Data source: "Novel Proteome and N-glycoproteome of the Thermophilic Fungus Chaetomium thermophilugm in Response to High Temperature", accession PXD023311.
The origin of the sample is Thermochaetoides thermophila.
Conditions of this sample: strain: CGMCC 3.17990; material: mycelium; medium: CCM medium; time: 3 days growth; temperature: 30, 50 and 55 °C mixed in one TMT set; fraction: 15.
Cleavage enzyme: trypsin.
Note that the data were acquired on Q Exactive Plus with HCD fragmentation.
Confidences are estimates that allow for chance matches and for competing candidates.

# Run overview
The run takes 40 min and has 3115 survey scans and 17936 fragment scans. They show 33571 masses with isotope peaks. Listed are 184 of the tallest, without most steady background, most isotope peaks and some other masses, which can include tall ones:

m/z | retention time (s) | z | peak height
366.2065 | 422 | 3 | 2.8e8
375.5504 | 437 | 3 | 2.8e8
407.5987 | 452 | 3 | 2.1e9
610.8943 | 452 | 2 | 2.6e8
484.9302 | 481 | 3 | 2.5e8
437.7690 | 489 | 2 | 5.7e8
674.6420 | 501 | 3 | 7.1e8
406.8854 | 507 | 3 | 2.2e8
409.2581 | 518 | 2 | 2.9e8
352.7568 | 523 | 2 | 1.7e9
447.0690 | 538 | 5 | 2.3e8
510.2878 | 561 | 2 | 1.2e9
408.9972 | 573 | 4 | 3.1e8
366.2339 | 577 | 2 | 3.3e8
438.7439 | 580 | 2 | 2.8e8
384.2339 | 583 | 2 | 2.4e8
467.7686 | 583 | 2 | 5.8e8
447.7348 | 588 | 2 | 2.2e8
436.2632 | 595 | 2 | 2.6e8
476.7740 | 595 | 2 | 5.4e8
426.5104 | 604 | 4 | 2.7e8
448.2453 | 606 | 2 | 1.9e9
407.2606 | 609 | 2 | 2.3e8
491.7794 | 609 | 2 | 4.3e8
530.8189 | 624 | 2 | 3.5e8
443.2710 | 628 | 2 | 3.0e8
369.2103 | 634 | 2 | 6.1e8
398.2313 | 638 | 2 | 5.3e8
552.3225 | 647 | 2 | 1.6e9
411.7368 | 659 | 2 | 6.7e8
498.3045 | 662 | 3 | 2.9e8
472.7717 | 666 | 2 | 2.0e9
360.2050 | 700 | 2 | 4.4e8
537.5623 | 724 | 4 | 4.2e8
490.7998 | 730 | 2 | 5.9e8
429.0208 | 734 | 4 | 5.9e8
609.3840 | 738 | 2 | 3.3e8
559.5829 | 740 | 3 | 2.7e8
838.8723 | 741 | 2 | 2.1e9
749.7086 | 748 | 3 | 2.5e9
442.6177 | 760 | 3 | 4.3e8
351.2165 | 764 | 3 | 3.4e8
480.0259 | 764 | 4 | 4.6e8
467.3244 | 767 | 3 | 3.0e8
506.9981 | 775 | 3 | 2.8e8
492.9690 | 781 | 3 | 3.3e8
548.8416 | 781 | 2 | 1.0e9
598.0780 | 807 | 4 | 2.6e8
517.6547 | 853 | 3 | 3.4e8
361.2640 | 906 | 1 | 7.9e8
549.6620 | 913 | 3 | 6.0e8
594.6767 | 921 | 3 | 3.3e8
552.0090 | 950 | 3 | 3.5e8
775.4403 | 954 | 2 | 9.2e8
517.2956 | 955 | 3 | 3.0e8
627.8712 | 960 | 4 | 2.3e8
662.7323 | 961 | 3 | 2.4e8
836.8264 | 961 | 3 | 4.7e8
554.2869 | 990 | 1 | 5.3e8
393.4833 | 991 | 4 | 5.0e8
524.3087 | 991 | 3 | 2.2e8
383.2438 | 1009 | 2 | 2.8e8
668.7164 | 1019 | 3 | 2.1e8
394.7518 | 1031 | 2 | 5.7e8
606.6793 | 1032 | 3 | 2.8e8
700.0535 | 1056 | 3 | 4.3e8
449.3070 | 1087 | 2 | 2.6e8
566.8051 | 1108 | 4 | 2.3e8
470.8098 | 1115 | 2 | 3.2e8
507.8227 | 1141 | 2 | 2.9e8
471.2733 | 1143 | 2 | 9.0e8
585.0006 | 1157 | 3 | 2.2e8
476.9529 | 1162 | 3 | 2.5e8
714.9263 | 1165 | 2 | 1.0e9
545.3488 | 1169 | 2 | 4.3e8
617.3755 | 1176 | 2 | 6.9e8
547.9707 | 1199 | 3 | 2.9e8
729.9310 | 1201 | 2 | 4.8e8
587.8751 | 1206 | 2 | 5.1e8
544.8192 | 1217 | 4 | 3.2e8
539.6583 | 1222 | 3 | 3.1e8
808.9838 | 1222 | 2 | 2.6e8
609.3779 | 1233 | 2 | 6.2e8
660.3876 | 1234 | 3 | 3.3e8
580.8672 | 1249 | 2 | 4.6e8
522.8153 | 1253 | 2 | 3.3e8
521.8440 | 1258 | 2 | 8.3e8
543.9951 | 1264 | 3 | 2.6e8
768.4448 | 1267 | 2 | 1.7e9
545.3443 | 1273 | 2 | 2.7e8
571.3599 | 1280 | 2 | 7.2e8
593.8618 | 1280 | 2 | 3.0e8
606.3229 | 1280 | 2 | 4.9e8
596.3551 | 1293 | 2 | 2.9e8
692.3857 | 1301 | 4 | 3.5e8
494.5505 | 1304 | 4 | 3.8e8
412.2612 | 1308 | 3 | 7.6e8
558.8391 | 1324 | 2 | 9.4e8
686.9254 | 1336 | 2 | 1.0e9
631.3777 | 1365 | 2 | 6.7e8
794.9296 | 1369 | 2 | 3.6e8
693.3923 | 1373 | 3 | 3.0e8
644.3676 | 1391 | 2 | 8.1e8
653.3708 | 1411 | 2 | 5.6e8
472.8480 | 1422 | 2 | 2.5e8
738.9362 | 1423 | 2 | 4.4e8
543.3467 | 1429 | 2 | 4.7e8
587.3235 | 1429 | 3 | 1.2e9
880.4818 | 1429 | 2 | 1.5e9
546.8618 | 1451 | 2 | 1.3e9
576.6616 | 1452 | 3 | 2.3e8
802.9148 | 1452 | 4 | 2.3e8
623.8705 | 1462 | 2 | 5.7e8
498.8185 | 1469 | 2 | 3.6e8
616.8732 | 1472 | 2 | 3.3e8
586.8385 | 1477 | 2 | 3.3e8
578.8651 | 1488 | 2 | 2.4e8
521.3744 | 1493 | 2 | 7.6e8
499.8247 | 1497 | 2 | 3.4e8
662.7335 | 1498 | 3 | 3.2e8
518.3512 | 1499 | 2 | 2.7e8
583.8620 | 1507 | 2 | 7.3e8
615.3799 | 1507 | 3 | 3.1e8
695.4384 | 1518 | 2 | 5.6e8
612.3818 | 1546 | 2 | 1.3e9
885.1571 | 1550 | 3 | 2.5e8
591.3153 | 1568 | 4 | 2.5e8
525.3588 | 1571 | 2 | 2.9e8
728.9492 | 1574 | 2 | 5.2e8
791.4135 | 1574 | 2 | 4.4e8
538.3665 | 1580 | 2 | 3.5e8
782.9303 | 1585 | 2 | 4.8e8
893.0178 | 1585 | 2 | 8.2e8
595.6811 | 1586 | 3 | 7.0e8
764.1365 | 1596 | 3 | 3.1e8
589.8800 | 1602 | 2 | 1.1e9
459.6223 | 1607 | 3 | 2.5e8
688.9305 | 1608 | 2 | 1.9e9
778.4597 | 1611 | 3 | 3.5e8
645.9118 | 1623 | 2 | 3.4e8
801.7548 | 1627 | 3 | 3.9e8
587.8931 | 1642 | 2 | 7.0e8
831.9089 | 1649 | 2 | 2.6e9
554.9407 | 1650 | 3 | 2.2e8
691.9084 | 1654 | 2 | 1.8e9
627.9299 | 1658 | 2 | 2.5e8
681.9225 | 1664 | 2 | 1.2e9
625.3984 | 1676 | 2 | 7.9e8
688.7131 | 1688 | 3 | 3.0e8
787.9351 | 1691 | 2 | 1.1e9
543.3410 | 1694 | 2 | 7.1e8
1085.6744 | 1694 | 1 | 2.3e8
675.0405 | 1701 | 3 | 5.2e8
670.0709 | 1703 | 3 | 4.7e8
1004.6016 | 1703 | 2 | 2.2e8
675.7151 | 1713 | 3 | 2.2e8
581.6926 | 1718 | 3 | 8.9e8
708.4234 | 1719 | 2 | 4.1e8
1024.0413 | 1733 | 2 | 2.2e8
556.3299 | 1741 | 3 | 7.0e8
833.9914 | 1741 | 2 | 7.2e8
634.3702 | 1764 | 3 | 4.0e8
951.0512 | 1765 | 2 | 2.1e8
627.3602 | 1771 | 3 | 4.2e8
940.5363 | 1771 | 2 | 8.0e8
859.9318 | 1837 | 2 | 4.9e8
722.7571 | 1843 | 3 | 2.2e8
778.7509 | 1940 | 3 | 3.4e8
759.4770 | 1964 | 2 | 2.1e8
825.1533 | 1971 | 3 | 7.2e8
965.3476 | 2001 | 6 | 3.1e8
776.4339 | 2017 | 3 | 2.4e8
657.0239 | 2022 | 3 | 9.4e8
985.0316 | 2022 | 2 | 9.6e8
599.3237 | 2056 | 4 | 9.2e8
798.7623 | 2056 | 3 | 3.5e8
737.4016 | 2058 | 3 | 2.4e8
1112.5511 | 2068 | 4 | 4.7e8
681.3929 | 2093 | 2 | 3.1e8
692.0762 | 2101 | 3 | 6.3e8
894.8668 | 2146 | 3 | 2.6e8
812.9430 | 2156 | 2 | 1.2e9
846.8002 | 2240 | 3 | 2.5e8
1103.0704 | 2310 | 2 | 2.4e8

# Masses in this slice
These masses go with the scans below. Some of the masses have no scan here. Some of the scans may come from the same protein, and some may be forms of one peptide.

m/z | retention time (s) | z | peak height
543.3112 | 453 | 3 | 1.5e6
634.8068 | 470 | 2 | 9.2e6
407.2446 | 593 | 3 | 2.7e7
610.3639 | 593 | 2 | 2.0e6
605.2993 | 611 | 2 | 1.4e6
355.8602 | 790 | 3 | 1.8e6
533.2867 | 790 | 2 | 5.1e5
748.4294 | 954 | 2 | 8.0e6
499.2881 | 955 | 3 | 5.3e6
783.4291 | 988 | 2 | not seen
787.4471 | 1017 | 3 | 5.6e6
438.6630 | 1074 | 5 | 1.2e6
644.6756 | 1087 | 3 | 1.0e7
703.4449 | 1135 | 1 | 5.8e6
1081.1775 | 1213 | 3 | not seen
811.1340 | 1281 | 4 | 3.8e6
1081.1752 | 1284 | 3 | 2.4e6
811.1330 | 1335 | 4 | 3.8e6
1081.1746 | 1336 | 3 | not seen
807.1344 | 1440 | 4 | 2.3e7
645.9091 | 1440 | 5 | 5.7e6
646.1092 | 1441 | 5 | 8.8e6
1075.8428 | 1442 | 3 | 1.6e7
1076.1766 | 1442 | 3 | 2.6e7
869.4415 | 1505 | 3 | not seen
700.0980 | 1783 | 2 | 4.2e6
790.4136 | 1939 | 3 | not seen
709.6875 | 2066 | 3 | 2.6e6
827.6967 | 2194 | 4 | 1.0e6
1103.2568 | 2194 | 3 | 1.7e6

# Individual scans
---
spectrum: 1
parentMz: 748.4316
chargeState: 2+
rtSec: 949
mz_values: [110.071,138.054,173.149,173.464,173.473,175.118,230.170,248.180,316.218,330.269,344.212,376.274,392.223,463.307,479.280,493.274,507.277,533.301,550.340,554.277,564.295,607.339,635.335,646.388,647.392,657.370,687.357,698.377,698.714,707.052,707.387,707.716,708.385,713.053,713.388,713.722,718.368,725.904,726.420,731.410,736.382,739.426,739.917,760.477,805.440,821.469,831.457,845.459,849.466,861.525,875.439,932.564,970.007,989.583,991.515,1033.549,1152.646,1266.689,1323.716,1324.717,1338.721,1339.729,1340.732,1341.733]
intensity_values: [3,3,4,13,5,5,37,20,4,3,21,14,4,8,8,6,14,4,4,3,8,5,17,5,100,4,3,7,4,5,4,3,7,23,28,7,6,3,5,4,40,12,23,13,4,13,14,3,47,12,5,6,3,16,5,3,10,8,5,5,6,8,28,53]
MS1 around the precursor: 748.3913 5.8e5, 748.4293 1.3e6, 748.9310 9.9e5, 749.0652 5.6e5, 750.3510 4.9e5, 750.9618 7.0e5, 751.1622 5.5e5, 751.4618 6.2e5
Fragment ions:
376.274	y1 +K(tmt)
463.307	y2 +S
550.340	y3 +S
647.392	y4 +P
760.477	y5 +I
861.525	y6 +T
932.564	y7 +A
989.583	y8 +G
1152.646	y9 +Y
344.212	b1 +(tmt)-N
507.277	b2 +Y
564.295	b3 +G
635.335	b4 +A
736.382	b5 +T
849.466	b6 +I
1033.549	b8 +PS
718.368	b5-H2O
831.457	b6-H2O
316.218	a1
479.280	a2
607.339	a4
708.385	a5
821.469	a6
739.426	p-H2O^2
739.917	p-NH3^2
230.170	cleaved tag
First choice: (tmt)-NYGATIPSSK(tmt)
Estimated probability: 99%
Protein: Peptidase A1 domain-containing protein (CTHT_0050260, G0SBH2, Chaetomium thermophilum)

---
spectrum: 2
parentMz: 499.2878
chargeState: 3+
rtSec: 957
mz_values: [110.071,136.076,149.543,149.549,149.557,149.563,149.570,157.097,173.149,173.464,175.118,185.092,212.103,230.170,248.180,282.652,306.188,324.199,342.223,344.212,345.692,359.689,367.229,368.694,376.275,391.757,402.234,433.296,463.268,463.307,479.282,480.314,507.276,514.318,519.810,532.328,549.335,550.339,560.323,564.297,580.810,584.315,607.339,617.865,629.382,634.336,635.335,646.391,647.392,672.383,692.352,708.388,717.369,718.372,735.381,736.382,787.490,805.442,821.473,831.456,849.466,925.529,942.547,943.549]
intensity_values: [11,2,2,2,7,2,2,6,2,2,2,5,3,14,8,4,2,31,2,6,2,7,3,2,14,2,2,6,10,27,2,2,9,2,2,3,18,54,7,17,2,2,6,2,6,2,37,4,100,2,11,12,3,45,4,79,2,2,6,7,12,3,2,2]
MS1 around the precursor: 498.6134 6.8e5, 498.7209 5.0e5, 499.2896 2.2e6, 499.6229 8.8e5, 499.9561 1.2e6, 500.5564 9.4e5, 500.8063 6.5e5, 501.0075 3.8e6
Same neutral mass as scan 1, in a different charge state and at about the same time. The peaks in common include scan 1's b3, b4, b5, b6, y1, y2, y3 and y4.
Fragment ions:
376.275	y1 +K(tmt)
463.307	y2 +S
550.339	y3 +S
647.392	y4 +P
324.199	y4^2
344.212	b1 +(tmt)-N
507.276	b2 +Y
564.297	b3 +G
635.335	b4 +A
736.382	b5 +T
849.466	b6 +I
532.328	y3-H2O
629.382	y4-H2O
718.372	b5-H2O
831.456	b6-H2O
479.282	a2
607.339	a4
708.388	a5
821.473	a6
157.097	internal-PS-CO
185.092	internal-PS
136.076	imm(Y)
230.170	cleaved tag
First choice: (tmt)-NYGATIPSSK(tmt)
Estimated probability: 99%
Protein: Peptidase A1 domain-containing protein (CTHT_0050260, G0SBH2, Chaetomium thermophilum)

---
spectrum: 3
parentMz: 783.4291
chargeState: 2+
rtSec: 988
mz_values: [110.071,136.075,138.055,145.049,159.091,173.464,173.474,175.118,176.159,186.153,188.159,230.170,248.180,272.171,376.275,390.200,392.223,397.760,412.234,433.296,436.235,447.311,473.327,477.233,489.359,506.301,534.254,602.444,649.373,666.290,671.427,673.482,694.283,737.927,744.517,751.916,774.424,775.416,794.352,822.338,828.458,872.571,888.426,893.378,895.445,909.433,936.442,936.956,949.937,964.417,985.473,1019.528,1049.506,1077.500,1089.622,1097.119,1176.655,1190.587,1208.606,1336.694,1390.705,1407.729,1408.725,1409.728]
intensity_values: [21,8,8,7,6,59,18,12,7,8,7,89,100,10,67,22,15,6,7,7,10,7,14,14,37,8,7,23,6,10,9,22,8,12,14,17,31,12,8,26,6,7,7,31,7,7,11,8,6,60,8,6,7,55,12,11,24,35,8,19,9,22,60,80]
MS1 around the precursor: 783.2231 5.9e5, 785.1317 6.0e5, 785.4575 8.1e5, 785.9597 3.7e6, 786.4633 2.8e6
Fragment ions:
376.275	y1 +K(tmt)
489.359	y2 +L
602.444	y3 +I
673.482	y4 +A
744.517	y5 +A
872.571	y6 +Q
1089.622	y8 +GC(cam)
1176.655	y9 +S
390.200	b1 +(tmt)-C(cam)
477.233	b2 +S
534.254	b3 +G
694.283	b4 +C(cam)
822.338	b5 +Q
893.378	b6 +A
964.417	b7 +A
1077.500	b8 +I
1190.587	b9 +L
666.290	a4
794.352	a5
1049.506	a8
774.424	p-H2O^2
230.170	cleaved tag
First choice: (tmt)-C(cam)SGC(cam)QAAILK(tmt)
Estimated probability: 99%
Protein: Putative GTPase-activating protein (CTHT_0009520, G0S0C4, Chaetomium thermophilum)

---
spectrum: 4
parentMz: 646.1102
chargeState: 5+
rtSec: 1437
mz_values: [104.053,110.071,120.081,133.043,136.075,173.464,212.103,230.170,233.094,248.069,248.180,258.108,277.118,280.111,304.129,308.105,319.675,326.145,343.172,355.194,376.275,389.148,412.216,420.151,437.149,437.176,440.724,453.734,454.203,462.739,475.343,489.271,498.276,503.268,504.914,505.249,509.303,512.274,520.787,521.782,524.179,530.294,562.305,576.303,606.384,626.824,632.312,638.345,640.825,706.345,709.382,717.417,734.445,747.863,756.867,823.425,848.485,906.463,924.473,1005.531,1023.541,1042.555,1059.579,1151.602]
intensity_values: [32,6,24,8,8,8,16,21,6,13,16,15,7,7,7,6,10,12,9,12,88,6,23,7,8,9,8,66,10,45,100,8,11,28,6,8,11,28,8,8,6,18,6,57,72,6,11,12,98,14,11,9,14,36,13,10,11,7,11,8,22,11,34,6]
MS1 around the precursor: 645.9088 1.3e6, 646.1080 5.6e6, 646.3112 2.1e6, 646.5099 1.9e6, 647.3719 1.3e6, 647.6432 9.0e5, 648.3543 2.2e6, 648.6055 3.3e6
Fragment ions:
376.275	y1 +K(tmt)
475.343	y2 +V
606.384	y3 +M
734.445	y4 +Q
848.485	y5 +N
1059.579	y7 +PN
530.294	y7^2
509.303	b3 +(tmt)-AAH
638.345	b4 +E
319.675	b4^2
709.382	b5 +A
355.194	b5^2
823.425	b6 +N
412.216	b6^2
924.473	b7 +T
462.739	b7^2
1023.541	b8 +V
512.274	b8^2
1151.602	b9 +Q
576.303	b9^2
640.825	b10^2 +E
706.345	b11^2 +M
756.867	b12^2 +T
717.417	y4-NH3
1042.555	y7-NH3
521.782	y7-NH3^2
906.463	b7-H2O
453.734	b7-H2O^2
1005.531	b8-H2O
503.268	b8-H2O^2
632.312	b10-NH3^2
747.863	b12-H2O^2
212.103	internal-PN
233.094	internal-MT
248.069	internal-SC(cam)
258.108	internal-QE
277.118	internal-FE
280.111	internal-C(cam)F-CO
308.105	internal-C(cam)F
326.145	internal-PNN
389.148	internal-QEM
437.149	internal-C(cam)FE
454.203	internal-PNNQ
524.179	internal-SC(cam)FE
104.053	imm(M)
110.071	imm(H)
120.081	imm(F)
133.043	imm(C(cam))
230.170	cleaved tag
First choice: (tmt)-AAHEANTVQEMTMSC(cam)FEPNNQMVK(tmt) picked at isotope +1
Estimated probability: 99%
Protein: Tubulin alpha chain (CTHT_0015250, G0S1Y1, Chaetomium thermophilum)

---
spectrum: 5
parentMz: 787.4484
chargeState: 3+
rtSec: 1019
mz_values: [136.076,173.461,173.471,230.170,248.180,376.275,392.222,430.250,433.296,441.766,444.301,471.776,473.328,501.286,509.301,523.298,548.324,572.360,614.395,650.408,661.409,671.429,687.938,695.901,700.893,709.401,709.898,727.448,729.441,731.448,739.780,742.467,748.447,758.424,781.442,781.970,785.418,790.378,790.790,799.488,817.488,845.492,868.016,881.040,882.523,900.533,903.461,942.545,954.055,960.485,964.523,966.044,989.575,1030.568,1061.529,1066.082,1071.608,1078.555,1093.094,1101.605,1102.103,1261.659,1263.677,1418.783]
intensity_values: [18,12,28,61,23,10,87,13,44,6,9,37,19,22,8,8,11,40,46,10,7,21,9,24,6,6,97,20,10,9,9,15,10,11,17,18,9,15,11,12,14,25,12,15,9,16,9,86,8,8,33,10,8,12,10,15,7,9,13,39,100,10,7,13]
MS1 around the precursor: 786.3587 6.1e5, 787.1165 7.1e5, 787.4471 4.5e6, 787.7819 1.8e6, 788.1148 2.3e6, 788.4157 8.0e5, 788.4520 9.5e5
Fragment ions:
376.275	y1 +K(tmt)
433.296	y2 +G
548.324	y3 +D
661.409	y4 +I
748.447	y5 +S
845.492	y6 +P
942.545	y7 +P
471.776	y7^2
650.408	y8^2 +K(tmt)
729.441	y10^2 +GT
966.044	y15^2
1030.568	y16^2 +E
430.250	b2 +(tmt)-AE
790.378	b6
903.461	b7 +L
960.485	b8 +G
1061.529	b9 +T
1418.783	b10 +K(tmt)
709.898	b10^2
758.424	b11^2 +P
964.523	b15^2
700.893	b10-H2O^2
781.442	p-H2O^3
230.170	cleaved tag
First choice: (tmt)-AESGSELGTK(tmt)PPSIDGK(tmt)
Estimated probability: 99%
Protein: R3H domain-containing protein (CTHT_0052000, G0SDJ4, Chaetomium thermophilum)

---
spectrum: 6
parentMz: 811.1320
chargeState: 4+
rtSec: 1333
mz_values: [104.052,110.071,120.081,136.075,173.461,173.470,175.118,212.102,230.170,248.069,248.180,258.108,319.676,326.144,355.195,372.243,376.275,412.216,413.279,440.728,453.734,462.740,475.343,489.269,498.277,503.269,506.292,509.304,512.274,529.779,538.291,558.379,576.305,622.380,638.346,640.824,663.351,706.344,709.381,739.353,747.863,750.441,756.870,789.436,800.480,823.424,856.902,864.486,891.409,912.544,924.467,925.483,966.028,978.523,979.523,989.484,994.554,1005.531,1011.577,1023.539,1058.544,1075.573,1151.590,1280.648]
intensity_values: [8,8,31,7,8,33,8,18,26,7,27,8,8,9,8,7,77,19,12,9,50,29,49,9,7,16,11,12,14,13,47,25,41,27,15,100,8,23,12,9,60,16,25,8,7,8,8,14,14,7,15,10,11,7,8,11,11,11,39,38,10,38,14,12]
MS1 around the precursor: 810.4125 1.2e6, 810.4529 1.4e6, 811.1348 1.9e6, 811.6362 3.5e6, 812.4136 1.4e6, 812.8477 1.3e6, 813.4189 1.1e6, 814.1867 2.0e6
Fragment ions:
376.275	y1 +K(tmt)
475.343	y2 +V
622.380	y3 +M(ox)
750.441	y4 +Q
864.486	y5 +N
978.523	y6 +N
1075.573	y7 +P
538.291	y7^2
372.243	b2 +(tmt)-AA
509.304	b3 +H
638.346	b4 +E
319.676	b4^2
709.381	b5 +A
355.195	b5^2
823.424	b6 +N
412.216	b6^2
924.467	b7 +T
462.740	b7^2
1023.539	b8 +V
512.274	b8^2
1151.590	b9 +Q
576.305	b9^2
1280.648	b10 +E
640.824	b10^2
706.344	b11^2 +M
756.870	b12^2 +T
558.379	y3-CH4SO
800.480	y5-CH4SO
1011.577	y7-CH4SO
1058.544	y7-NH3
506.292	y7-CH4SO^2
529.779	y7-NH3^2
453.734	b7-H2O^2
1005.531	b8-H2O
503.269	b8-H2O^2
747.863	b12-H2O^2
856.902	b14-H2O^2
212.102	internal-PN
248.069	internal-SC(cam)
258.108	internal-QE
326.144	internal-PNN
104.052	imm(M)
110.071	imm(H)
120.081	imm(F)
230.170	cleaved tag
First choice: (tmt)-AAHEANTVQEMTMSC(cam)FEPNNQM(ox)VK(tmt)
Estimated probability: 99%
Protein: Tubulin alpha chain (CTHT_0015250, G0S1Y1, Chaetomium thermophilum)

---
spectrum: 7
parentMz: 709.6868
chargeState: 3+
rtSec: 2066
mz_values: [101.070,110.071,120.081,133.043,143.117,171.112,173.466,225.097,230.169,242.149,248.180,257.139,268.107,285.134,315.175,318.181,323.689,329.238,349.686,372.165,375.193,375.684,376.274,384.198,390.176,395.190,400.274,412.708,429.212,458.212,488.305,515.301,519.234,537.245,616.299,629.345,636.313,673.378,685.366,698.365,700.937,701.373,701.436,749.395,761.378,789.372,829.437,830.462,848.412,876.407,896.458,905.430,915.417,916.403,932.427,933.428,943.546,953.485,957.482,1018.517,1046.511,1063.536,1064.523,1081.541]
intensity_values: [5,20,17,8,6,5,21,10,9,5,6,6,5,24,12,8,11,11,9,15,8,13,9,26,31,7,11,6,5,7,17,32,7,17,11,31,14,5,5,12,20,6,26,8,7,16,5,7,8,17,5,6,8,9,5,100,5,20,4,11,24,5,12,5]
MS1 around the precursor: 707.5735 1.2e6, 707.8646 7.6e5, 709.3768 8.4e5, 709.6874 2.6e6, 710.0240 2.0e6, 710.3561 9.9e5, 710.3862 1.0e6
Fragment ions:
390.176	y3 +HSF
537.245	y4 +F
636.313	y5 +V
749.395	y6 +L
896.458	y7 +F
953.485	y8 +G
1081.541	y9 +Q
329.238	b1 +(tmt)-V
400.274	b2 +A
515.301	b3 +D
629.345	b4 +N
789.372	b5 +C(cam)
876.407	b6 +S
933.428	b7 +G
1046.511	b8 +L
372.165	y3-H2O
519.234	y4-H2O
1063.536	y9-H2O
1064.523	y9-NH3
915.417	b7-H2O
916.403	b7-NH3
761.378	a5
848.412	a6
905.430	a7
1018.517	a8
143.117	internal-GL-CO
171.112	internal-GL
225.097	internal-HS
242.149	internal-LQ
257.139	internal-FH-CO
285.134	internal-FH
318.181	internal-GFL
101.070	imm(Q)
110.071	imm(H)
120.081	imm(F)
133.043	imm(C(cam))
230.169	cleaved tag
First choice: (tmt)-VADNC(cam)SGLQGFLVFHSF
Estimated probability: 99%
Protein: Tubulin alpha chain (CTHT_0015250, G0S1Y1, Chaetomium thermophilum)

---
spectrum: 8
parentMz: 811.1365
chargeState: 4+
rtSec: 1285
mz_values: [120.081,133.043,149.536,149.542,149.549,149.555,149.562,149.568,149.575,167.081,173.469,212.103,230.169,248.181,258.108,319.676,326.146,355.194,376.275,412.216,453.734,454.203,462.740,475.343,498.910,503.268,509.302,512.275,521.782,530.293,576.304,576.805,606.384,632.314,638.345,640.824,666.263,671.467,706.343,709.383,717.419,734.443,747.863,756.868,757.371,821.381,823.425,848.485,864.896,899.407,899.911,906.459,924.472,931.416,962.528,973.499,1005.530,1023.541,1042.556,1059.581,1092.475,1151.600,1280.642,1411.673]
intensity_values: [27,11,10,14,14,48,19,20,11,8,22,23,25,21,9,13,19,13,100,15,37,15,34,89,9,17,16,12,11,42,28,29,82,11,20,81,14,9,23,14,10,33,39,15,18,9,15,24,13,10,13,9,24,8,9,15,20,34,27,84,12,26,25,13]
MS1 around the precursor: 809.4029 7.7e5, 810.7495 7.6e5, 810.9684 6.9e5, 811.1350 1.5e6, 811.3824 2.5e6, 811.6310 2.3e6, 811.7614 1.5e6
The same precursor as scan 6. A modification may sit on another residue here, which would move the fragments between the two sites. Shared peaks include scan 6's b9, b9^2, b10, b10^2, b11^2, b12^2, y1 and y2.
Fragment ions:
376.275	y1 +K(tmt)
475.343	y2 +V
606.384	y3 +M
734.443	y4 +Q
848.485	y5 +N
962.528	y6 +N
1059.581	y7 +P
530.293	y7^2
509.302	b3 +(tmt)-AAH
638.345	b4 +E
319.676	b4^2
709.383	b5 +A
355.194	b5^2
823.425	b6 +N
412.216	b6^2
924.472	b7 +T
462.740	b7^2
1023.541	b8 +V
512.275	b8^2
1151.600	b9 +Q
576.304	b9^2
1280.642	b10 +E
640.824	b10^2
1411.673	b11 +M
706.343	b11^2
756.868	b12^2 +T
717.419	y4-NH3
1042.556	y7-NH3
521.782	y7-NH3^2
906.459	b7-H2O
453.734	b7-H2O^2
1005.530	b8-H2O
503.268	b8-H2O^2
632.314	b10-NH3^2
747.863	b12-H2O^2
821.381	b13-H2O^2
864.896	b14-H2O^2
212.103	internal-PN
258.108	internal-QE
326.146	internal-PNN
454.203	internal-PNNQ
120.081	imm(F)
133.043	imm(C(cam))
230.169	cleaved tag
576.805	b9^2 iso1
757.371	b12^2 iso1
First choice: (tmt)-AAHEANTVQEMTM(ox)SC(cam)FEPNNQMVK(tmt)
Estimated probability: 99%
Protein: Tubulin alpha chain (CTHT_0015250, G0S1Y1, Chaetomium thermophilum)

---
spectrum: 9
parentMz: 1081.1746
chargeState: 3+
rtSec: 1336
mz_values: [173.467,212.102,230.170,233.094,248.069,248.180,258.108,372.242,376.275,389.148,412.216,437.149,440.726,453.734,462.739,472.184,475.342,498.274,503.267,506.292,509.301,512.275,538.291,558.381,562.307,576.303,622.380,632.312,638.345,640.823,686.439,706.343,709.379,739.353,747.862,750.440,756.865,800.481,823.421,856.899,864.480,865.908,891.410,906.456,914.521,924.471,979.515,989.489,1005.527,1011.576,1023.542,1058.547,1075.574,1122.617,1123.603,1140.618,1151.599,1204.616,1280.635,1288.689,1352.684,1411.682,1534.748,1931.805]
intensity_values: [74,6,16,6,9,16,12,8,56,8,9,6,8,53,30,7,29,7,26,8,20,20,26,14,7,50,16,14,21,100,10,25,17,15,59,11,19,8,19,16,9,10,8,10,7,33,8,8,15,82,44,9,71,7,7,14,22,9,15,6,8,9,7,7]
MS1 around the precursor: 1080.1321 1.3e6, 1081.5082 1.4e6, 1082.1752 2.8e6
Same neutral mass as scan 6, at another charge and at about the same time. Recurring here: that scan's b12^2, y1, y2, y3, y4, y5, y7 and y7^2.
Fragment ions:
376.275	y1 +K(tmt)
475.342	y2 +V
622.380	y3 +M(ox)
750.440	y4 +Q
864.480	y5 +N
1075.574	y7 +PN
538.291	y7^2
1204.616	y8 +E
372.242	b2 +(tmt)-AA
509.301	b3 +H
638.345	b4 +E
709.379	b5 +A
823.421	b6 +N
412.216	b6^2
924.471	b7 +T
462.739	b7^2
1023.542	b8 +V
512.275	b8^2
1151.599	b9 +Q
576.303	b9^2
1280.635	b10 +E
640.823	b10^2
1411.682	b11 +M
706.343	b11^2
756.865	b12^2 +T
865.908	b14^2 +MS
558.381	y3-CH4SO
686.439	y4-CH4SO
800.481	y5-CH4SO
914.521	y6-CH4SO
1011.576	y7-CH4SO
1058.547	y7-NH3
506.292	y7-CH4SO^2
1140.618	y8-CH4SO
1534.748	y11-CH4SO
906.456	b7-H2O
453.734	b7-H2O^2
1005.527	b8-H2O
503.267	b8-H2O^2
632.312	b10-NH3^2
747.862	b12-H2O^2
856.899	b14-H2O^2
1123.603	a9
212.102	internal-PN
233.094	internal-MT
248.069	internal-SC(cam)
258.108	internal-QE
389.148	internal-QEM
437.149	internal-C(cam)FE
230.170	cleaved tag
First choice: (tmt)-AAHEANTVQEMTMSC(cam)FEPNNQM(ox)VK(tmt)
Estimated probability: 99%
Protein: Tubulin alpha chain (CTHT_0015250, G0S1Y1, Chaetomium thermophilum)

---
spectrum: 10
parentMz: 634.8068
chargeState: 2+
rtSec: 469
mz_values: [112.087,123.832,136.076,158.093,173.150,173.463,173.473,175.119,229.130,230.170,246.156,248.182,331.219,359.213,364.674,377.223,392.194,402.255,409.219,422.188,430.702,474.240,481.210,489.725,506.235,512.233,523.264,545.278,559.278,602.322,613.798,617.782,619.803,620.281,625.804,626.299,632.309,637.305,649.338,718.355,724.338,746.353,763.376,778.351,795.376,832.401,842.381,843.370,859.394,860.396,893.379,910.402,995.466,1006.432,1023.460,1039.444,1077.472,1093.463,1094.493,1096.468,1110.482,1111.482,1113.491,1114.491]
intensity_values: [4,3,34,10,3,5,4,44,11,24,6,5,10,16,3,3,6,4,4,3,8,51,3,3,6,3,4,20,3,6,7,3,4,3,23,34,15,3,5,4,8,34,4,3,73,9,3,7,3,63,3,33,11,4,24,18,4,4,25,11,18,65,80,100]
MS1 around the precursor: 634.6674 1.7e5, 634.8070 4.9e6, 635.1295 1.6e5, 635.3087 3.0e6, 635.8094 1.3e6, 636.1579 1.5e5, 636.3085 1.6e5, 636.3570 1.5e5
Fragment ions:
175.119	y1 +R
246.156	y2 +A
409.219	y3 +Y
523.264	y4 +N
637.305	y5 +N
724.338	y6 +S
795.376	y7 +A
910.402	y8 +D
359.213	b1 +(tmt)-E
474.240	b2 +D
545.278	b3 +A
632.309	b4 +S
746.353	b5 +N
860.396	b6 +N
1023.460	b7 +Y
1094.493	b8 +A
158.093	y1-NH3
229.130	y2-NH3
392.194	y3-NH3
506.235	y4-NH3
620.281	y5-NH3
778.351	y7-NH3
893.379	y8-NH3
842.381	b6-H2O
843.370	b6-NH3
1006.432	b7-NH3
1077.472	b8-NH3
331.219	a1
718.355	a5
832.401	a6
995.466	a7
625.804	p-H2O^2
626.299	p-NH3^2
112.087	imm(R-NH3)
136.076	imm(Y)
230.170	cleaved tag
First choice: (tmt)-EDASNNYAR
Estimated probability: 99%
Protein: Tubulin alpha chain (CTHT_0015250, G0S1Y1, Chaetomium thermophilum)

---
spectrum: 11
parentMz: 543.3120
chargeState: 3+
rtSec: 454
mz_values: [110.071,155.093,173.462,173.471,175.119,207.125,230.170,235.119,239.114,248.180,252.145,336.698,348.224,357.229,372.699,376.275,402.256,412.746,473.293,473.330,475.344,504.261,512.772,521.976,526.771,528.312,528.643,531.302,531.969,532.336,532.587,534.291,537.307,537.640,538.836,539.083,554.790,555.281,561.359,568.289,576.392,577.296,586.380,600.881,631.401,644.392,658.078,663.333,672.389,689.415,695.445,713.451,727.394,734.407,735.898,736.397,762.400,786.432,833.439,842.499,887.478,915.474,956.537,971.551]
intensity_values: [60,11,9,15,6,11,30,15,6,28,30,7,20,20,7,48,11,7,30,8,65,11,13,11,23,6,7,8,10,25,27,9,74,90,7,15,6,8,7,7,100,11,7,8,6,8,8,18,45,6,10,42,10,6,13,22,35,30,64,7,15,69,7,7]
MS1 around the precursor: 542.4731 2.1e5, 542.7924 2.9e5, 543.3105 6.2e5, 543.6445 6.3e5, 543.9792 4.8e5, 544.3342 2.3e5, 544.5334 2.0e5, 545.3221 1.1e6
Fragment ions:
376.275	y1 +K(tmt)
475.344	y2 +V
576.392	y3 +T
713.451	y4 +H
357.229	y4^2
842.499	y5 +E
956.537	y6 +N
402.256	b2 +(tmt)-TA
473.293	b3 +A
672.389	b5 +AQ
786.432	b6 +N
915.474	b7 +E
526.771	b8^2 +H
577.296	b9^2 +T
695.445	y4-H2O
348.224	y4-H2O^2
412.746	y5-H2O^2
534.291	y7-NH3^2
568.289	b9-H2O^2
644.392	a5
887.478	a7
537.307	p-H2O^3
537.640	p-NH3^3
239.114	internal-HT
110.071	imm(H)
230.170	cleaved tag
First choice: (tmt)-TAAAQNEHTVK(tmt)
Estimated probability: 99%
Protein: Small acidic protein (CTHT_0028290, G0S7I8, Chaetomium thermophilum)

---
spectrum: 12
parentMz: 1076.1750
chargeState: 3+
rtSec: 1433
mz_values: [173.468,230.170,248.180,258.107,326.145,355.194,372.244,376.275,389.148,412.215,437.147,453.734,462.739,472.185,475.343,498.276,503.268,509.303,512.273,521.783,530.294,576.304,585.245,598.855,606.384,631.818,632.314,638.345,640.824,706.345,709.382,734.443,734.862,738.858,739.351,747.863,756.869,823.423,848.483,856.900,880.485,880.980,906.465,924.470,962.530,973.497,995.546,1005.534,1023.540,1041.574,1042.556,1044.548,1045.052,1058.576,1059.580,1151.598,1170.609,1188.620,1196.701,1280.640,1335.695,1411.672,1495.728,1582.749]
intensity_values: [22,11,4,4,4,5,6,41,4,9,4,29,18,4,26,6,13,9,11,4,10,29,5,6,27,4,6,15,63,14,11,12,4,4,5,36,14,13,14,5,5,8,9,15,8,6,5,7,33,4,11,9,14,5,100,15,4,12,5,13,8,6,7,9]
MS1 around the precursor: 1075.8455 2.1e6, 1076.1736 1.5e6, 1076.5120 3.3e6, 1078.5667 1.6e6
Fragment ions:
376.275	y1 +K(tmt)
475.343	y2 +V
606.384	y3 +M
734.443	y4 +Q
848.483	y5 +N
962.530	y6 +N
1059.580	y7 +P
530.294	y7^2
1188.620	y8 +E
1335.695	y9 +F
1495.728	y10 +C(cam)
1582.749	y11 +S
372.244	b2 +(tmt)-AA
509.303	b3 +H
638.345	b4 +E
709.382	b5 +A
355.194	b5^2
823.423	b6 +N
412.215	b6^2
924.470	b7 +T
462.739	b7^2
1023.540	b8 +V
512.273	b8^2
1151.598	b9 +Q
576.304	b9^2
1280.640	b10 +E
640.824	b10^2
1411.672	b11 +M
706.345	b11^2
756.869	b12^2 +T
1042.556	y7-NH3
521.783	y7-NH3^2
1170.609	y8-H2O
906.465	b7-H2O
453.734	b7-H2O^2
1005.534	b8-H2O
503.268	b8-H2O^2
631.818	b10-H2O^2
632.314	b10-NH3^2
747.863	b12-H2O^2
856.900	b14-H2O^2
995.546	a8
258.107	internal-QE
326.145	internal-PNN
389.148	internal-QEM
437.147	internal-C(cam)FE
585.245	internal-PNNQM
230.170	cleaved tag
First choice: (tmt)-AAHEANTVQEMTMSC(cam)FEPNNQMVK(tmt) picked at isotope +1
Estimated probability: 99%
Protein: Tubulin alpha chain (CTHT_0015250, G0S1Y1, Chaetomium thermophilum)

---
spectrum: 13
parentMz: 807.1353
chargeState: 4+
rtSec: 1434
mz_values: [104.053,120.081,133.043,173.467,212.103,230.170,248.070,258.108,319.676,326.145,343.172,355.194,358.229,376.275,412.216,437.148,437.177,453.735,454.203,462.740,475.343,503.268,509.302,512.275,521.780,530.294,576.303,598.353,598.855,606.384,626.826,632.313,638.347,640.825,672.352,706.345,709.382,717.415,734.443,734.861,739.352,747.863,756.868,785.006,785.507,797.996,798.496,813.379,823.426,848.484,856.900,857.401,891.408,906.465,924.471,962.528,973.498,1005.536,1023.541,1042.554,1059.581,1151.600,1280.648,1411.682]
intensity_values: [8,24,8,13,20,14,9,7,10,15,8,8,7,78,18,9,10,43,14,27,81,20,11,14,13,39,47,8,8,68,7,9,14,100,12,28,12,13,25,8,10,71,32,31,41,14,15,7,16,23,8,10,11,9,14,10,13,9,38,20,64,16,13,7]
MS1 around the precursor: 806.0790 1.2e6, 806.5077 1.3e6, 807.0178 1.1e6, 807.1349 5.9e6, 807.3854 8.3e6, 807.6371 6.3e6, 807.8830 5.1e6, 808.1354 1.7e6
Against scan 6, the neutral mass is about 15.99 Da lighter. The peaks in common include that scan's b9, b9^2, b10, b10^2, b11^2, b12^2, y1 and y2. Shifted by that mass: that scan's y3 to 606.384, y4 to 734.443, y5 to 848.484, y6 to 962.528, y7 to 1059.581.
Fragment ions:
376.275	y1 +K(tmt)
475.343	y2 +V
606.384	y3 +M
734.443	y4 +Q
848.484	y5 +N
962.528	y6 +N
1059.581	y7 +P
530.294	y7^2
857.401	y12^2
509.302	b3 +(tmt)-AAH
638.347	b4 +E
319.676	b4^2
709.382	b5 +A
355.194	b5^2
823.426	b6 +N
412.216	b6^2
924.471	b7 +T
462.740	b7^2
1023.541	b8 +V
512.275	b8^2
1151.600	b9 +Q
576.303	b9^2
1280.648	b10 +E
640.825	b10^2
1411.682	b11 +M
706.345	b11^2
756.868	b12^2 +T
717.415	y4-NH3
1042.554	y7-NH3
521.780	y7-NH3^2
739.352	y10-H2O^2
906.465	b7-H2O
453.735	b7-H2O^2
1005.536	b8-H2O
503.268	b8-H2O^2
632.313	b10-NH3^2
747.863	b12-H2O^2
813.379	b13-H2O^2
856.900	b14-H2O^2
212.103	internal-PN
248.070	internal-SC(cam)
258.108	internal-QE
326.145	internal-PNN
437.148	internal-C(cam)FE
454.203	internal-PNNQ
104.053	imm(M)
120.081	imm(F)
133.043	imm(C(cam))
230.170	cleaved tag
First choice: (tmt)-AAHEANTVQEMTMSC(cam)FEPNNQMVK(tmt)
Estimated probability: 99%
Protein: Tubulin alpha chain (CTHT_0015250, G0S1Y1, Chaetomium thermophilum)

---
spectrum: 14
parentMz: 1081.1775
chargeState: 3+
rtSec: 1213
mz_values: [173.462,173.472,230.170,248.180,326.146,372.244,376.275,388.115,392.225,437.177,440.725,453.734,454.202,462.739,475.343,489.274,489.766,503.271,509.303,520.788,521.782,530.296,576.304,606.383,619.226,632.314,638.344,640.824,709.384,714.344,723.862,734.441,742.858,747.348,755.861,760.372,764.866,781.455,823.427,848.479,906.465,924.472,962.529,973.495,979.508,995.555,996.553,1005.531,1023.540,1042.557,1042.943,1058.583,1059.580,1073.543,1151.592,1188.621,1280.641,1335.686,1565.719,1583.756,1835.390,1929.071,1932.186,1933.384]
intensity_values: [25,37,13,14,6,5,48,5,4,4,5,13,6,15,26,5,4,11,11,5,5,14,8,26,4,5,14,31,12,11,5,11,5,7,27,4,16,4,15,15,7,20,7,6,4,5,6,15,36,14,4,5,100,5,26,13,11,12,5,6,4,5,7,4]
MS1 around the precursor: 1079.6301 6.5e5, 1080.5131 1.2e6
Same neutral mass as scan 8, at another charge. A modification may sit on another residue here, which would move the fragments between the two sites. Recurring here: scan 8's y1, y2, y3, y4, y5, y6, y7 and y7^2.
Fragment ions:
376.275	y1 +K(tmt)
475.343	y2 +V
606.383	y3 +M
734.441	y4 +Q
848.479	y5 +N
962.529	y6 +N
1059.580	y7 +P
530.296	y7^2
1188.621	y8 +E
1335.686	y9 +F
372.244	b2 +(tmt)-AA
509.303	b3 +H
638.344	b4 +E
709.384	b5 +A
823.427	b6 +N
924.472	b7 +T
462.739	b7^2
1023.540	b8 +V
1151.592	b9 +Q
576.304	b9^2
1280.641	b10 +E
640.824	b10^2
714.344	b11^2 +M(ox)
764.866	b12^2 +T
1042.557	y7-NH3
521.782	y7-NH3^2
1565.719	y11-NH3
906.465	b7-H2O
453.734	b7-H2O^2
1005.531	b8-H2O
503.271	b8-H2O^2
632.314	b10-NH3^2
755.861	b12-H2O^2
326.146	internal-PNN
454.202	internal-PNNQ
230.170	cleaved tag
First choice: (tmt)-AAHEANTVQEM(ox)TMSC(cam)FEPNNQMVK(tmt)
Estimated probability: 98%
Protein: Tubulin alpha chain (CTHT_0015250, G0S1Y1, Chaetomium thermophilum)

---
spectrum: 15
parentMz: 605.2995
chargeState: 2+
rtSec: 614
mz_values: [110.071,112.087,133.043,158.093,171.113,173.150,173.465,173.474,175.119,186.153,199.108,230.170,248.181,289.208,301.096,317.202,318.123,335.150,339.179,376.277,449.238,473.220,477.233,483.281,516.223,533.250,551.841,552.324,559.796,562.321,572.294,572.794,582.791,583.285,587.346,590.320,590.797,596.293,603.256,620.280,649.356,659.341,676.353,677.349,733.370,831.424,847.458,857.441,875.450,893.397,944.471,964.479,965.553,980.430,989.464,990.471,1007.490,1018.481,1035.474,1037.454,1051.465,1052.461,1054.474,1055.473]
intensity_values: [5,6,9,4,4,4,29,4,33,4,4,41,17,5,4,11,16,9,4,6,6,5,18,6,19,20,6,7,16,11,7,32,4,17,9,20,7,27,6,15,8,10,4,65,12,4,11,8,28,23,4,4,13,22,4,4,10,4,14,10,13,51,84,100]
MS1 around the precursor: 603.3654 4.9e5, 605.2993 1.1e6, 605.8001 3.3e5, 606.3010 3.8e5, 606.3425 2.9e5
Fragment ions:
175.119	y1 +R
335.150	y2 +C(cam)
533.250	y4 +PT
620.280	y5 +S
733.370	y6 +L
893.397	y7 +C(cam)
317.202	b1 +(tmt)-S
477.233	b2 +C(cam)
590.320	b3 +L
677.349	b4 +S
875.450	b6 +PT
1035.474	b7 +C(cam)
158.093	y1-NH3
318.123	y2-NH3
516.223	y4-NH3
603.256	y5-NH3
659.341	b4-H2O
857.441	b6-H2O
289.208	a1
449.238	a2
562.321	a3
649.356	a4
847.458	a6
1007.490	a7
596.293	p-H2O^2
112.087	imm(R-NH3)
133.043	imm(C(cam))
230.170	cleaved tag
First choice: (tmt)-SC(cam)LSPTC(cam)R
Estimated probability: 99%
Protein: 2-(3-amino-3-carboxypropyl)histidine synthase subunit 2 (CTHT_0017750, G0S2M3, Chaetomium thermophilum)

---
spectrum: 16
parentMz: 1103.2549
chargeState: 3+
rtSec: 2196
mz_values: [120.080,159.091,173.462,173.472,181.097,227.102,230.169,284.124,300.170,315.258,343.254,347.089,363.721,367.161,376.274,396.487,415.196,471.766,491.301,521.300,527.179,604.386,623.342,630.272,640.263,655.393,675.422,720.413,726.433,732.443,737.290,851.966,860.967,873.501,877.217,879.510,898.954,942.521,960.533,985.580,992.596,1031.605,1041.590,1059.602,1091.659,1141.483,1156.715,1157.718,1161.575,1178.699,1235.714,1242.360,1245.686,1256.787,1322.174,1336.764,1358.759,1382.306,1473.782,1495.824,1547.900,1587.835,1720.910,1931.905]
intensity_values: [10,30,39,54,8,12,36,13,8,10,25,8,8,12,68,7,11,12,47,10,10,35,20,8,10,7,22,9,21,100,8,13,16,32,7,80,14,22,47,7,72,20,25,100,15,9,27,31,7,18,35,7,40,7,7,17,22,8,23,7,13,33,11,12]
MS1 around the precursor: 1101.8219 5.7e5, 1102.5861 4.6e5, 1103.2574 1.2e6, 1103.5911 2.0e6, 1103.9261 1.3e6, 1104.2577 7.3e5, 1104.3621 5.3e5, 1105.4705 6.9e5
Fragment ions:
376.274	y1 +K(tmt)
491.301	y2 +D
604.386	y3 +I
675.422	y4 +A
732.443	y5 +G
879.510	y6 +F
992.596	y7 +L
1091.659	y8 +V
1178.699	y9 +S
1235.714	y10 +G
1336.764	y11 +T
860.967	y15^2
343.254	b1 +(tmt)-I
655.393	b4 +PTN
726.433	b5 +A
873.501	b6 +F
960.533	b7 +S
1059.602	b8 +V
1245.686	b9 +W
1358.759	b10 +L
1473.782	b11 +D
1587.835	b12 +N
851.966	y15-H2O^2
942.521	b7-H2O
1041.590	b8-H2O
315.258	a1
1031.605	a8
227.102	internal-PE
284.124	internal-PEG
300.170	internal-WL
415.196	internal-WLD
120.080	imm(F)
159.091	imm(W)
230.169	cleaved tag
First choice: (tmt)-IPTNAFSVWLDNPEGTTGSVLFGAIDK(tmt)
Estimated probability: 99%
Protein: Peptidase A1 domain-containing protein (CTHT_0050260, G0SBH2, Chaetomium thermophilum)

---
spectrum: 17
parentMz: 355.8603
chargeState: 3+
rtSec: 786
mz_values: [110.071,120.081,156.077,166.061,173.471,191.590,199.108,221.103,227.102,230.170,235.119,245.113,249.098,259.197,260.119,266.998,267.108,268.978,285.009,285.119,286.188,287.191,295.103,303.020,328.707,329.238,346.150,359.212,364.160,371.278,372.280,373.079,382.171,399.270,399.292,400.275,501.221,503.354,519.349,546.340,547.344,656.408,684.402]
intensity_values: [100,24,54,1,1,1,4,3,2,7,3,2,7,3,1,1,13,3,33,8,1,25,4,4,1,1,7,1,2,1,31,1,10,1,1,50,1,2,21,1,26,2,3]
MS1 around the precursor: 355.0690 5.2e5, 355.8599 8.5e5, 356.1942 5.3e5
Fragment ions:
156.077	y1 +H
285.119	y2 +E
382.171	y3 +P
191.590	y3^2
260.119	y4^2 +H
287.191	b1 +(tmt)-G
400.275	b2 +L
547.344	b3 +F
684.402	b4 +H
267.108	y2-H2O
364.160	y3-H2O
501.221	y4-H2O
259.197	a1
372.280	a2
519.349	a3
656.408	a4
199.108	internal-PE-CO
227.102	internal-PE
235.119	internal-HP
110.071	imm(H)
120.081	imm(F)
230.170	cleaved tag
First choice: (tmt)-GLFHPEH
Estimated probability: 99%
Protein: Tubulin alpha chain (CTHT_0015250, G0S1Y1, Chaetomium thermophilum)

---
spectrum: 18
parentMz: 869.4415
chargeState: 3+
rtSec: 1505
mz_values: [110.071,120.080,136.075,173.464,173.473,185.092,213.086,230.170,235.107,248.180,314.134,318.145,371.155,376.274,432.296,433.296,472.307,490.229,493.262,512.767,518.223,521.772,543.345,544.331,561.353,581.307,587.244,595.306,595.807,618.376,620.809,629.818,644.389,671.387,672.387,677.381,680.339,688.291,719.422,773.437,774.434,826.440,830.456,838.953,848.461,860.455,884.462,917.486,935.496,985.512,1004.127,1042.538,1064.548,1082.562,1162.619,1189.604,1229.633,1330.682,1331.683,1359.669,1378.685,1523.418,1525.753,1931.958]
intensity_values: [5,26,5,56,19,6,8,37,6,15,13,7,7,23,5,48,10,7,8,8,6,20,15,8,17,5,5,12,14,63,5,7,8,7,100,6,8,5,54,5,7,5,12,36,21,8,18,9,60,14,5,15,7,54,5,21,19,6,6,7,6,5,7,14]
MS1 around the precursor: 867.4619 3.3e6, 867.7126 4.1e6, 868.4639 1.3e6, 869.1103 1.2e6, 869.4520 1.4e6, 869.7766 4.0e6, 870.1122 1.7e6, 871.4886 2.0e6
Fragment ions:
376.274	y1 +K(tmt)
433.296	y2 +G
561.353	y3 +Q
618.376	y4 +G
719.422	y5 +T
848.461	y6 +E
935.496	y7 +S
1082.562	y8 +F
1229.633	y9 +F
1330.682	y10 +T
472.307	b2 +K(tmt)N
543.345	b3 +A
672.387	b4 +E
884.462	b6 +PD
985.512	b7 +T
493.262	b7^2
1042.538	b8 +G
521.772	b8^2
1189.604	b9 +F
595.306	b9^2
544.331	y3-NH3
830.456	y6-H2O
917.486	y7-H2O
1064.548	y8-H2O
512.767	b8-H2O^2
629.818	b10-H2O^2
1359.669	b11-H2O
680.339	b11-H2O^2
644.389	a4
185.092	internal-PD-CO
213.086	internal-PD
235.107	internal-FS
314.134	internal-PDT
371.155	internal-PDTG
518.223	internal-PDTGF
120.080	imm(F)
230.170	cleaved tag
595.807	b9^2 iso1
1331.683	y10 iso1
First choice: K(tmt)NAEPDTGFSTFFSETGQGK(tmt)
Estimated probability: 98%
Protein: Tubulin alpha chain (CTHT_0015250, G0S1Y1, Chaetomium thermophilum)

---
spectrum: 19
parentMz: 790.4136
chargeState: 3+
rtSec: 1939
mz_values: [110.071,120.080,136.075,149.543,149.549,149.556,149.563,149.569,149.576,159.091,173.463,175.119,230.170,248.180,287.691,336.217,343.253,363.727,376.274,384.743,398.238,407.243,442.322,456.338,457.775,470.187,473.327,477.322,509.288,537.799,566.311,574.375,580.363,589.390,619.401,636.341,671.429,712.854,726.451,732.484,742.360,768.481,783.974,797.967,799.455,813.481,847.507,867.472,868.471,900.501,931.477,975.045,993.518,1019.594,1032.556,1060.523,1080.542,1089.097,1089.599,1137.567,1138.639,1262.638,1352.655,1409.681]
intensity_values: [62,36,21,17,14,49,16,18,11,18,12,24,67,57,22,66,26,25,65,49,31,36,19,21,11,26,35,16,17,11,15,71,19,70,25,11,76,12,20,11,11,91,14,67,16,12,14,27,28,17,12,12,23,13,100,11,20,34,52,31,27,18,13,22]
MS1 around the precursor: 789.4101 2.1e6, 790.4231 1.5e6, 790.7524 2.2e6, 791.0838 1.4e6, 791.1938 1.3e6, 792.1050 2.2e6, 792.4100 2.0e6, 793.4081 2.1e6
Fragment ions:
175.119	y1 +R
993.518	y9
1080.542	y10 +S
1137.567	y11 +G
1352.655	y14 +GGT
1409.681	y15 +G
343.253	b1 +(tmt)-L
442.322	b2 +V
589.390	b3 +F
726.451	b4 +H
363.727	b4^2
813.481	b5 +S
407.243	b5^2
509.288	b7^2 +FG
537.799	b8^2 +G
566.311	b9^2 +G
398.238	b5-H2O^2
636.341	b11-H2O^2
110.071	imm(H)
120.080	imm(F)
230.170	cleaved tag
First choice: (tmt)-LVFHSFGGGTGSGFGALLMER
Estimated probability: 99%
Protein: Tubulin alpha chain (CTHT_0015250, G0S1Y1, Chaetomium thermophilum)

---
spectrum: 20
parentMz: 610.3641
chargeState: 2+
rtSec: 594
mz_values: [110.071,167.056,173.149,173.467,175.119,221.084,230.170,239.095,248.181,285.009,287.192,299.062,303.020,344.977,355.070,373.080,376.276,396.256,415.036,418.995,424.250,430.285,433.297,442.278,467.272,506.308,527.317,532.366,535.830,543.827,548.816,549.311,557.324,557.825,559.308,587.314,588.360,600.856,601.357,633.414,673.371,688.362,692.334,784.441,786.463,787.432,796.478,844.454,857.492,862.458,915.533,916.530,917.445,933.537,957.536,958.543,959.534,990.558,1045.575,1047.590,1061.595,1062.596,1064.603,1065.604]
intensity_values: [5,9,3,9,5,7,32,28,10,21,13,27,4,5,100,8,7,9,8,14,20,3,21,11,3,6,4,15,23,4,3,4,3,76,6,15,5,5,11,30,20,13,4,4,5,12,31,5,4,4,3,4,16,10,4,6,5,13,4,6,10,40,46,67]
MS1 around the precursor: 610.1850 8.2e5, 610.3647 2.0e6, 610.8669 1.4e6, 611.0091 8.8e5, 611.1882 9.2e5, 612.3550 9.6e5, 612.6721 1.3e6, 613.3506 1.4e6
Fragment ions:
376.276	y1 +K(tmt)
433.297	y2 +G
532.366	y3 +V
633.414	y4 +T
796.478	y5 +Y
933.537	y6 +H
467.272	y6^2
287.192	b1 +(tmt)-G
424.250	b2 +H
587.314	b3 +Y
688.362	b4 +T
787.432	b5 +V
844.454	b6 +G
915.533	y6-H2O
396.256	a2
601.357	p-H2O^2
110.071	imm(H)
230.170	cleaved tag
First choice: (tmt)-GHYTVGK(tmt)
Estimated probability: 99%
Protein: Tubulin alpha chain (CTHT_0015250, G0S1Y1, Chaetomium thermophilum)

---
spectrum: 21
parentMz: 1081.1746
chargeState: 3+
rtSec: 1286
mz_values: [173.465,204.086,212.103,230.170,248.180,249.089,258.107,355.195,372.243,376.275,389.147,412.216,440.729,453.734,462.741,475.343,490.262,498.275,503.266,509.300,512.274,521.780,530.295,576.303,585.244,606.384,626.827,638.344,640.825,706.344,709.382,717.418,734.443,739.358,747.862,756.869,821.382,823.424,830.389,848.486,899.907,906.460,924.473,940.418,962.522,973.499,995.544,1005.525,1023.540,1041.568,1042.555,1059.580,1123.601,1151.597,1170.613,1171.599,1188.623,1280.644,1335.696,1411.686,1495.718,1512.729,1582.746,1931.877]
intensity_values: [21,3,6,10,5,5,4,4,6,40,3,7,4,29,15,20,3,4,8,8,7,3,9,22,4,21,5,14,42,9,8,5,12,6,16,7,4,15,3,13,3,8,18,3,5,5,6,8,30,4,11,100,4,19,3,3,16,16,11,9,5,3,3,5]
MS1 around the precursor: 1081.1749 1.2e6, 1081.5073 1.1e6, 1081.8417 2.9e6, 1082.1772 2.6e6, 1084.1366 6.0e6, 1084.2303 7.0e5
Same precursor as scan 9. A modification may sit on another residue here, which would move the fragments between the two sites. Recurring here: that scan's b9^2, b10, b10^2, b11, b11^2, b12^2, y1 and y2.
Fragment ions:
376.275	y1 +K(tmt)
475.343	y2 +V
606.384	y3 +M
734.443	y4 +Q
848.486	y5 +N
962.522	y6 +N
1059.580	y7 +P
530.295	y7^2
1188.623	y8 +E
1335.696	y9 +F
1495.718	y10 +C(cam)
1582.746	y11 +S
372.243	b2 +(tmt)-AA
509.300	b3 +H
638.344	b4 +E
709.382	b5 +A
355.195	b5^2
823.424	b6 +N
412.216	b6^2
924.473	b7 +T
462.741	b7^2
1023.540	b8 +V
512.274	b8^2
1151.597	b9 +Q
576.303	b9^2
1280.644	b10 +E
640.825	b10^2
1411.686	b11 +M
706.344	b11^2
1512.729	b12 +T
756.869	b12^2
830.389	b13^2 +M(ox)
717.418	y4-NH3
1042.555	y7-NH3
521.780	y7-NH3^2
1170.613	y8-H2O
1171.599	y8-NH3
739.358	y10-H2O^2
906.460	b7-H2O
453.734	b7-H2O^2
1005.525	b8-H2O
503.266	b8-H2O^2
747.862	b12-H2O^2
821.382	b13-H2O^2
995.544	a8
1123.601	a9
212.103	internal-PN
249.089	internal-TM(ox)
258.107	internal-QE
389.147	internal-QEM
585.244	internal-PNNQM
230.170	cleaved tag
First choice: (tmt)-AAHEANTVQEMTM(ox)SC(cam)FEPNNQMVK(tmt)
Estimated probability: 99%
Protein: Tubulin alpha chain (CTHT_0015250, G0S1Y1, Chaetomium thermophilum)

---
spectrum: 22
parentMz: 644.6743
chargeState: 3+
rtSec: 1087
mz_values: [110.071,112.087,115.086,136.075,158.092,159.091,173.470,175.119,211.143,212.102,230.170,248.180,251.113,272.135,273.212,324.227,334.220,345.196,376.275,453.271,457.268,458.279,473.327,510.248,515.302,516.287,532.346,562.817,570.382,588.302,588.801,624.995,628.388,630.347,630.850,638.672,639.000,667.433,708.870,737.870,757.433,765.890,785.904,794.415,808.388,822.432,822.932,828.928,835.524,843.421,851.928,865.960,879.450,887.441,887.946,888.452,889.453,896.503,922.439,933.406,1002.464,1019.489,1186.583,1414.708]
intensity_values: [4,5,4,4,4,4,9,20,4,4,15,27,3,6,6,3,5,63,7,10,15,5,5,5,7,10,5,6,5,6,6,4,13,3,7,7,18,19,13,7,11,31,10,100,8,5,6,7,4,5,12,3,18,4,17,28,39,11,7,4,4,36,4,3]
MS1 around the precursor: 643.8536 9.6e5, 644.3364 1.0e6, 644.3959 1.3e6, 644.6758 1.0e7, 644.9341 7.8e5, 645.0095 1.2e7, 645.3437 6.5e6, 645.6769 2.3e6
Fragment ions:
175.119	y1 +R
516.287	y4 +NLN
808.388	y6 +YE
922.439	y7 +N
1019.489	y8 +P
510.248	y8^2
588.302	y9^2 +R
737.870	y12^2 +GLE
794.415	y13^2 +L
345.196	b1 +(tmt)-N(deam)
458.279	b2 +L
515.302	b3 +G
628.388	b4 +L
757.433	b5 +E
457.268	b6^2 +R
562.817	b8^2 +PN
708.870	b10^2 +YE
765.890	b11^2 +N
822.432	b12^2 +L
879.450	b13^2 +N
158.092	y1-NH3
272.135	y2-NH3
1002.464	y8-NH3
785.904	y13-NH3^2
896.503	b6-NH3
638.672	p-H2O^3
639.000	p-NH3^3
212.102	internal-PN
112.087	imm(R-NH3)
136.075	imm(Y)
230.170	cleaved tag
588.801	y9^2 iso1
822.932	b12^2 iso1
First choice: (tmt)-N(deam)LGLERPNYENLNR
Estimated probability: 99%
Protein: Tubulin alpha chain (CTHT_0015250, G0S1Y1, Chaetomium thermophilum)

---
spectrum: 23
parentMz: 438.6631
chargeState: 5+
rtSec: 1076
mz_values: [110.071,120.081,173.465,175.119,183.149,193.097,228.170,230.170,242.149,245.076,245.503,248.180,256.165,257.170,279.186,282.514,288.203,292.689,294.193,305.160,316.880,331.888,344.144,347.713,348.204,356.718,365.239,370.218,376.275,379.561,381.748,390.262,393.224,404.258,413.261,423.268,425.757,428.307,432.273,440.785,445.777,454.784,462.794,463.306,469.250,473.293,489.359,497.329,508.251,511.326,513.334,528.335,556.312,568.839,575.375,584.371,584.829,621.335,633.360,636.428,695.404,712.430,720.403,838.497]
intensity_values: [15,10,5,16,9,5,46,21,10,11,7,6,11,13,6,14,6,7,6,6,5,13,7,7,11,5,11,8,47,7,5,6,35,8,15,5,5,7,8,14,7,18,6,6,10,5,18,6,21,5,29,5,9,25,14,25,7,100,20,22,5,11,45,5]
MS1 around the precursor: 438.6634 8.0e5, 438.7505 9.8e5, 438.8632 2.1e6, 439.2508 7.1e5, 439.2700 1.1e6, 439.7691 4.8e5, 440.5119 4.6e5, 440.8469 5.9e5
Fragment ions: nothing assigned
First choice: not identified

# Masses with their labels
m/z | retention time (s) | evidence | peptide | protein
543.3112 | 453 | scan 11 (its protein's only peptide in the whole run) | (tmt)-TAAAQNEHTVK(tmt) | Small acidic protein (G0S7I8) (rests on one peptide)
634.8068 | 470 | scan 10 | (tmt)-EDASNNYAR | Tubulin alpha chain (G0S1Y1)
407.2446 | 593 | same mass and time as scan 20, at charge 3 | (tmt)-GHYTVGK(tmt) | Tubulin alpha chain (G0S1Y1)
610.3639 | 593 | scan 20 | (tmt)-GHYTVGK(tmt) | Tubulin alpha chain (G0S1Y1)
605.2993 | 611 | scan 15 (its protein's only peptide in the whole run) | (tmt)-SC(cam)LSPTC(cam)R | 2-(3-amino-3-carboxypropyl)histidine synthase subunit 2 (G0S2M3) (rests on one peptide)
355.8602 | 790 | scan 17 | (tmt)-GLFHPEH | Tubulin alpha chain (G0S1Y1)
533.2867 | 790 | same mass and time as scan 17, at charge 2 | (tmt)-GLFHPEH | Tubulin alpha chain (G0S1Y1)
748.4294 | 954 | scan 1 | (tmt)-NYGATIPSSK(tmt) | Peptidase A1 domain-containing protein (G0SBH2)
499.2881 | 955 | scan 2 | (tmt)-NYGATIPSSK(tmt) | Peptidase A1 domain-containing protein (G0SBH2)
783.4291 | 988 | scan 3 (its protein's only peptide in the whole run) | (tmt)-C(cam)SGC(cam)QAAILK(tmt) | Putative GTPase-activating protein (G0S0C4) (rests on one peptide)
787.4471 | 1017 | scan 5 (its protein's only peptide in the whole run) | (tmt)-AESGSELGTK(tmt)PPSIDGK(tmt) | R3H domain-containing protein (G0SDJ4) (rests on one peptide)
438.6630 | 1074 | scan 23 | not assigned | -
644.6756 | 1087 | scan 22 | (tmt)-N(deam)LGLERPNYENLNR | Tubulin alpha chain (G0S1Y1)
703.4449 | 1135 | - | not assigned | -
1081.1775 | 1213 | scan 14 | (tmt)-AAHEANTVQEM(ox)TMSC(cam)FEPNNQMVK(tmt) | Tubulin alpha chain (G0S1Y1)
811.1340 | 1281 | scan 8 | (tmt)-AAHEANTVQEMTM(ox)SC(cam)FEPNNQMVK(tmt) | Tubulin alpha chain (G0S1Y1)
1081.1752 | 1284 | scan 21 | (tmt)-AAHEANTVQEMTM(ox)SC(cam)FEPNNQMVK(tmt) | Tubulin alpha chain (G0S1Y1)
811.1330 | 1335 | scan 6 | (tmt)-AAHEANTVQEMTMSC(cam)FEPNNQM(ox)VK(tmt) | Tubulin alpha chain (G0S1Y1)
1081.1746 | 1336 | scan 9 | (tmt)-AAHEANTVQEMTMSC(cam)FEPNNQM(ox)VK(tmt) | Tubulin alpha chain (G0S1Y1)
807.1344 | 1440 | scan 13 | (tmt)-AAHEANTVQEMTMSC(cam)FEPNNQMVK(tmt) | Tubulin alpha chain (G0S1Y1)
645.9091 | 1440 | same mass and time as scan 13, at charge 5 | (tmt)-AAHEANTVQEMTMSC(cam)FEPNNQMVK(tmt) | Tubulin alpha chain (G0S1Y1)
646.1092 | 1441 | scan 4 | (tmt)-AAHEANTVQEMTMSC(cam)FEPNNQMVK(tmt) picked at isotope +1 | Tubulin alpha chain (G0S1Y1)
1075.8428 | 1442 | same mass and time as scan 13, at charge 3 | (tmt)-AAHEANTVQEMTMSC(cam)FEPNNQMVK(tmt) | Tubulin alpha chain (G0S1Y1)
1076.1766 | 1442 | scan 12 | (tmt)-AAHEANTVQEMTMSC(cam)FEPNNQMVK(tmt) picked at isotope +1 | Tubulin alpha chain (G0S1Y1)
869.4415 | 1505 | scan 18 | K(tmt)NAEPDTGFSTFFSETGQGK(tmt) | Tubulin alpha chain (G0S1Y1)
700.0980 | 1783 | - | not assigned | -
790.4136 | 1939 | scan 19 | (tmt)-LVFHSFGGGTGSGFGALLMER | Tubulin alpha chain (G0S1Y1)
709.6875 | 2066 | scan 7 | (tmt)-VADNC(cam)SGLQGFLVFHSF | Tubulin alpha chain (G0S1Y1)
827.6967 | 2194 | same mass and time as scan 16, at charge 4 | (tmt)-IPTNAFSVWLDNPEGTTGSVLFGAIDK(tmt) | Peptidase A1 domain-containing protein (G0SBH2)
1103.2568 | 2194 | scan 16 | (tmt)-IPTNAFSVWLDNPEGTTGSVLFGAIDK(tmt) | Peptidase A1 domain-containing protein (G0SBH2)

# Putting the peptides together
- Scans 1, 2 and 16: 2 peptides of Peptidase A1 domain-containing protein (CTHT_0050260, G0SBH2, Chaetomium thermophilum). These scans cover residues 208-234 and 443-452 of its 558 residues.
- Scans 4, 6, 7, 8, 9, 10, 12, 13, 14, 17, 18, 19, 20, 21 and 22: 8 peptides of Tubulin alpha chain (CTHT_0015250, G0S1Y1, Chaetomium thermophilum). These scans cover residues 41-60, 85-91, 97-112, 125-156, 216-229 and 281-304 of its 449 residues.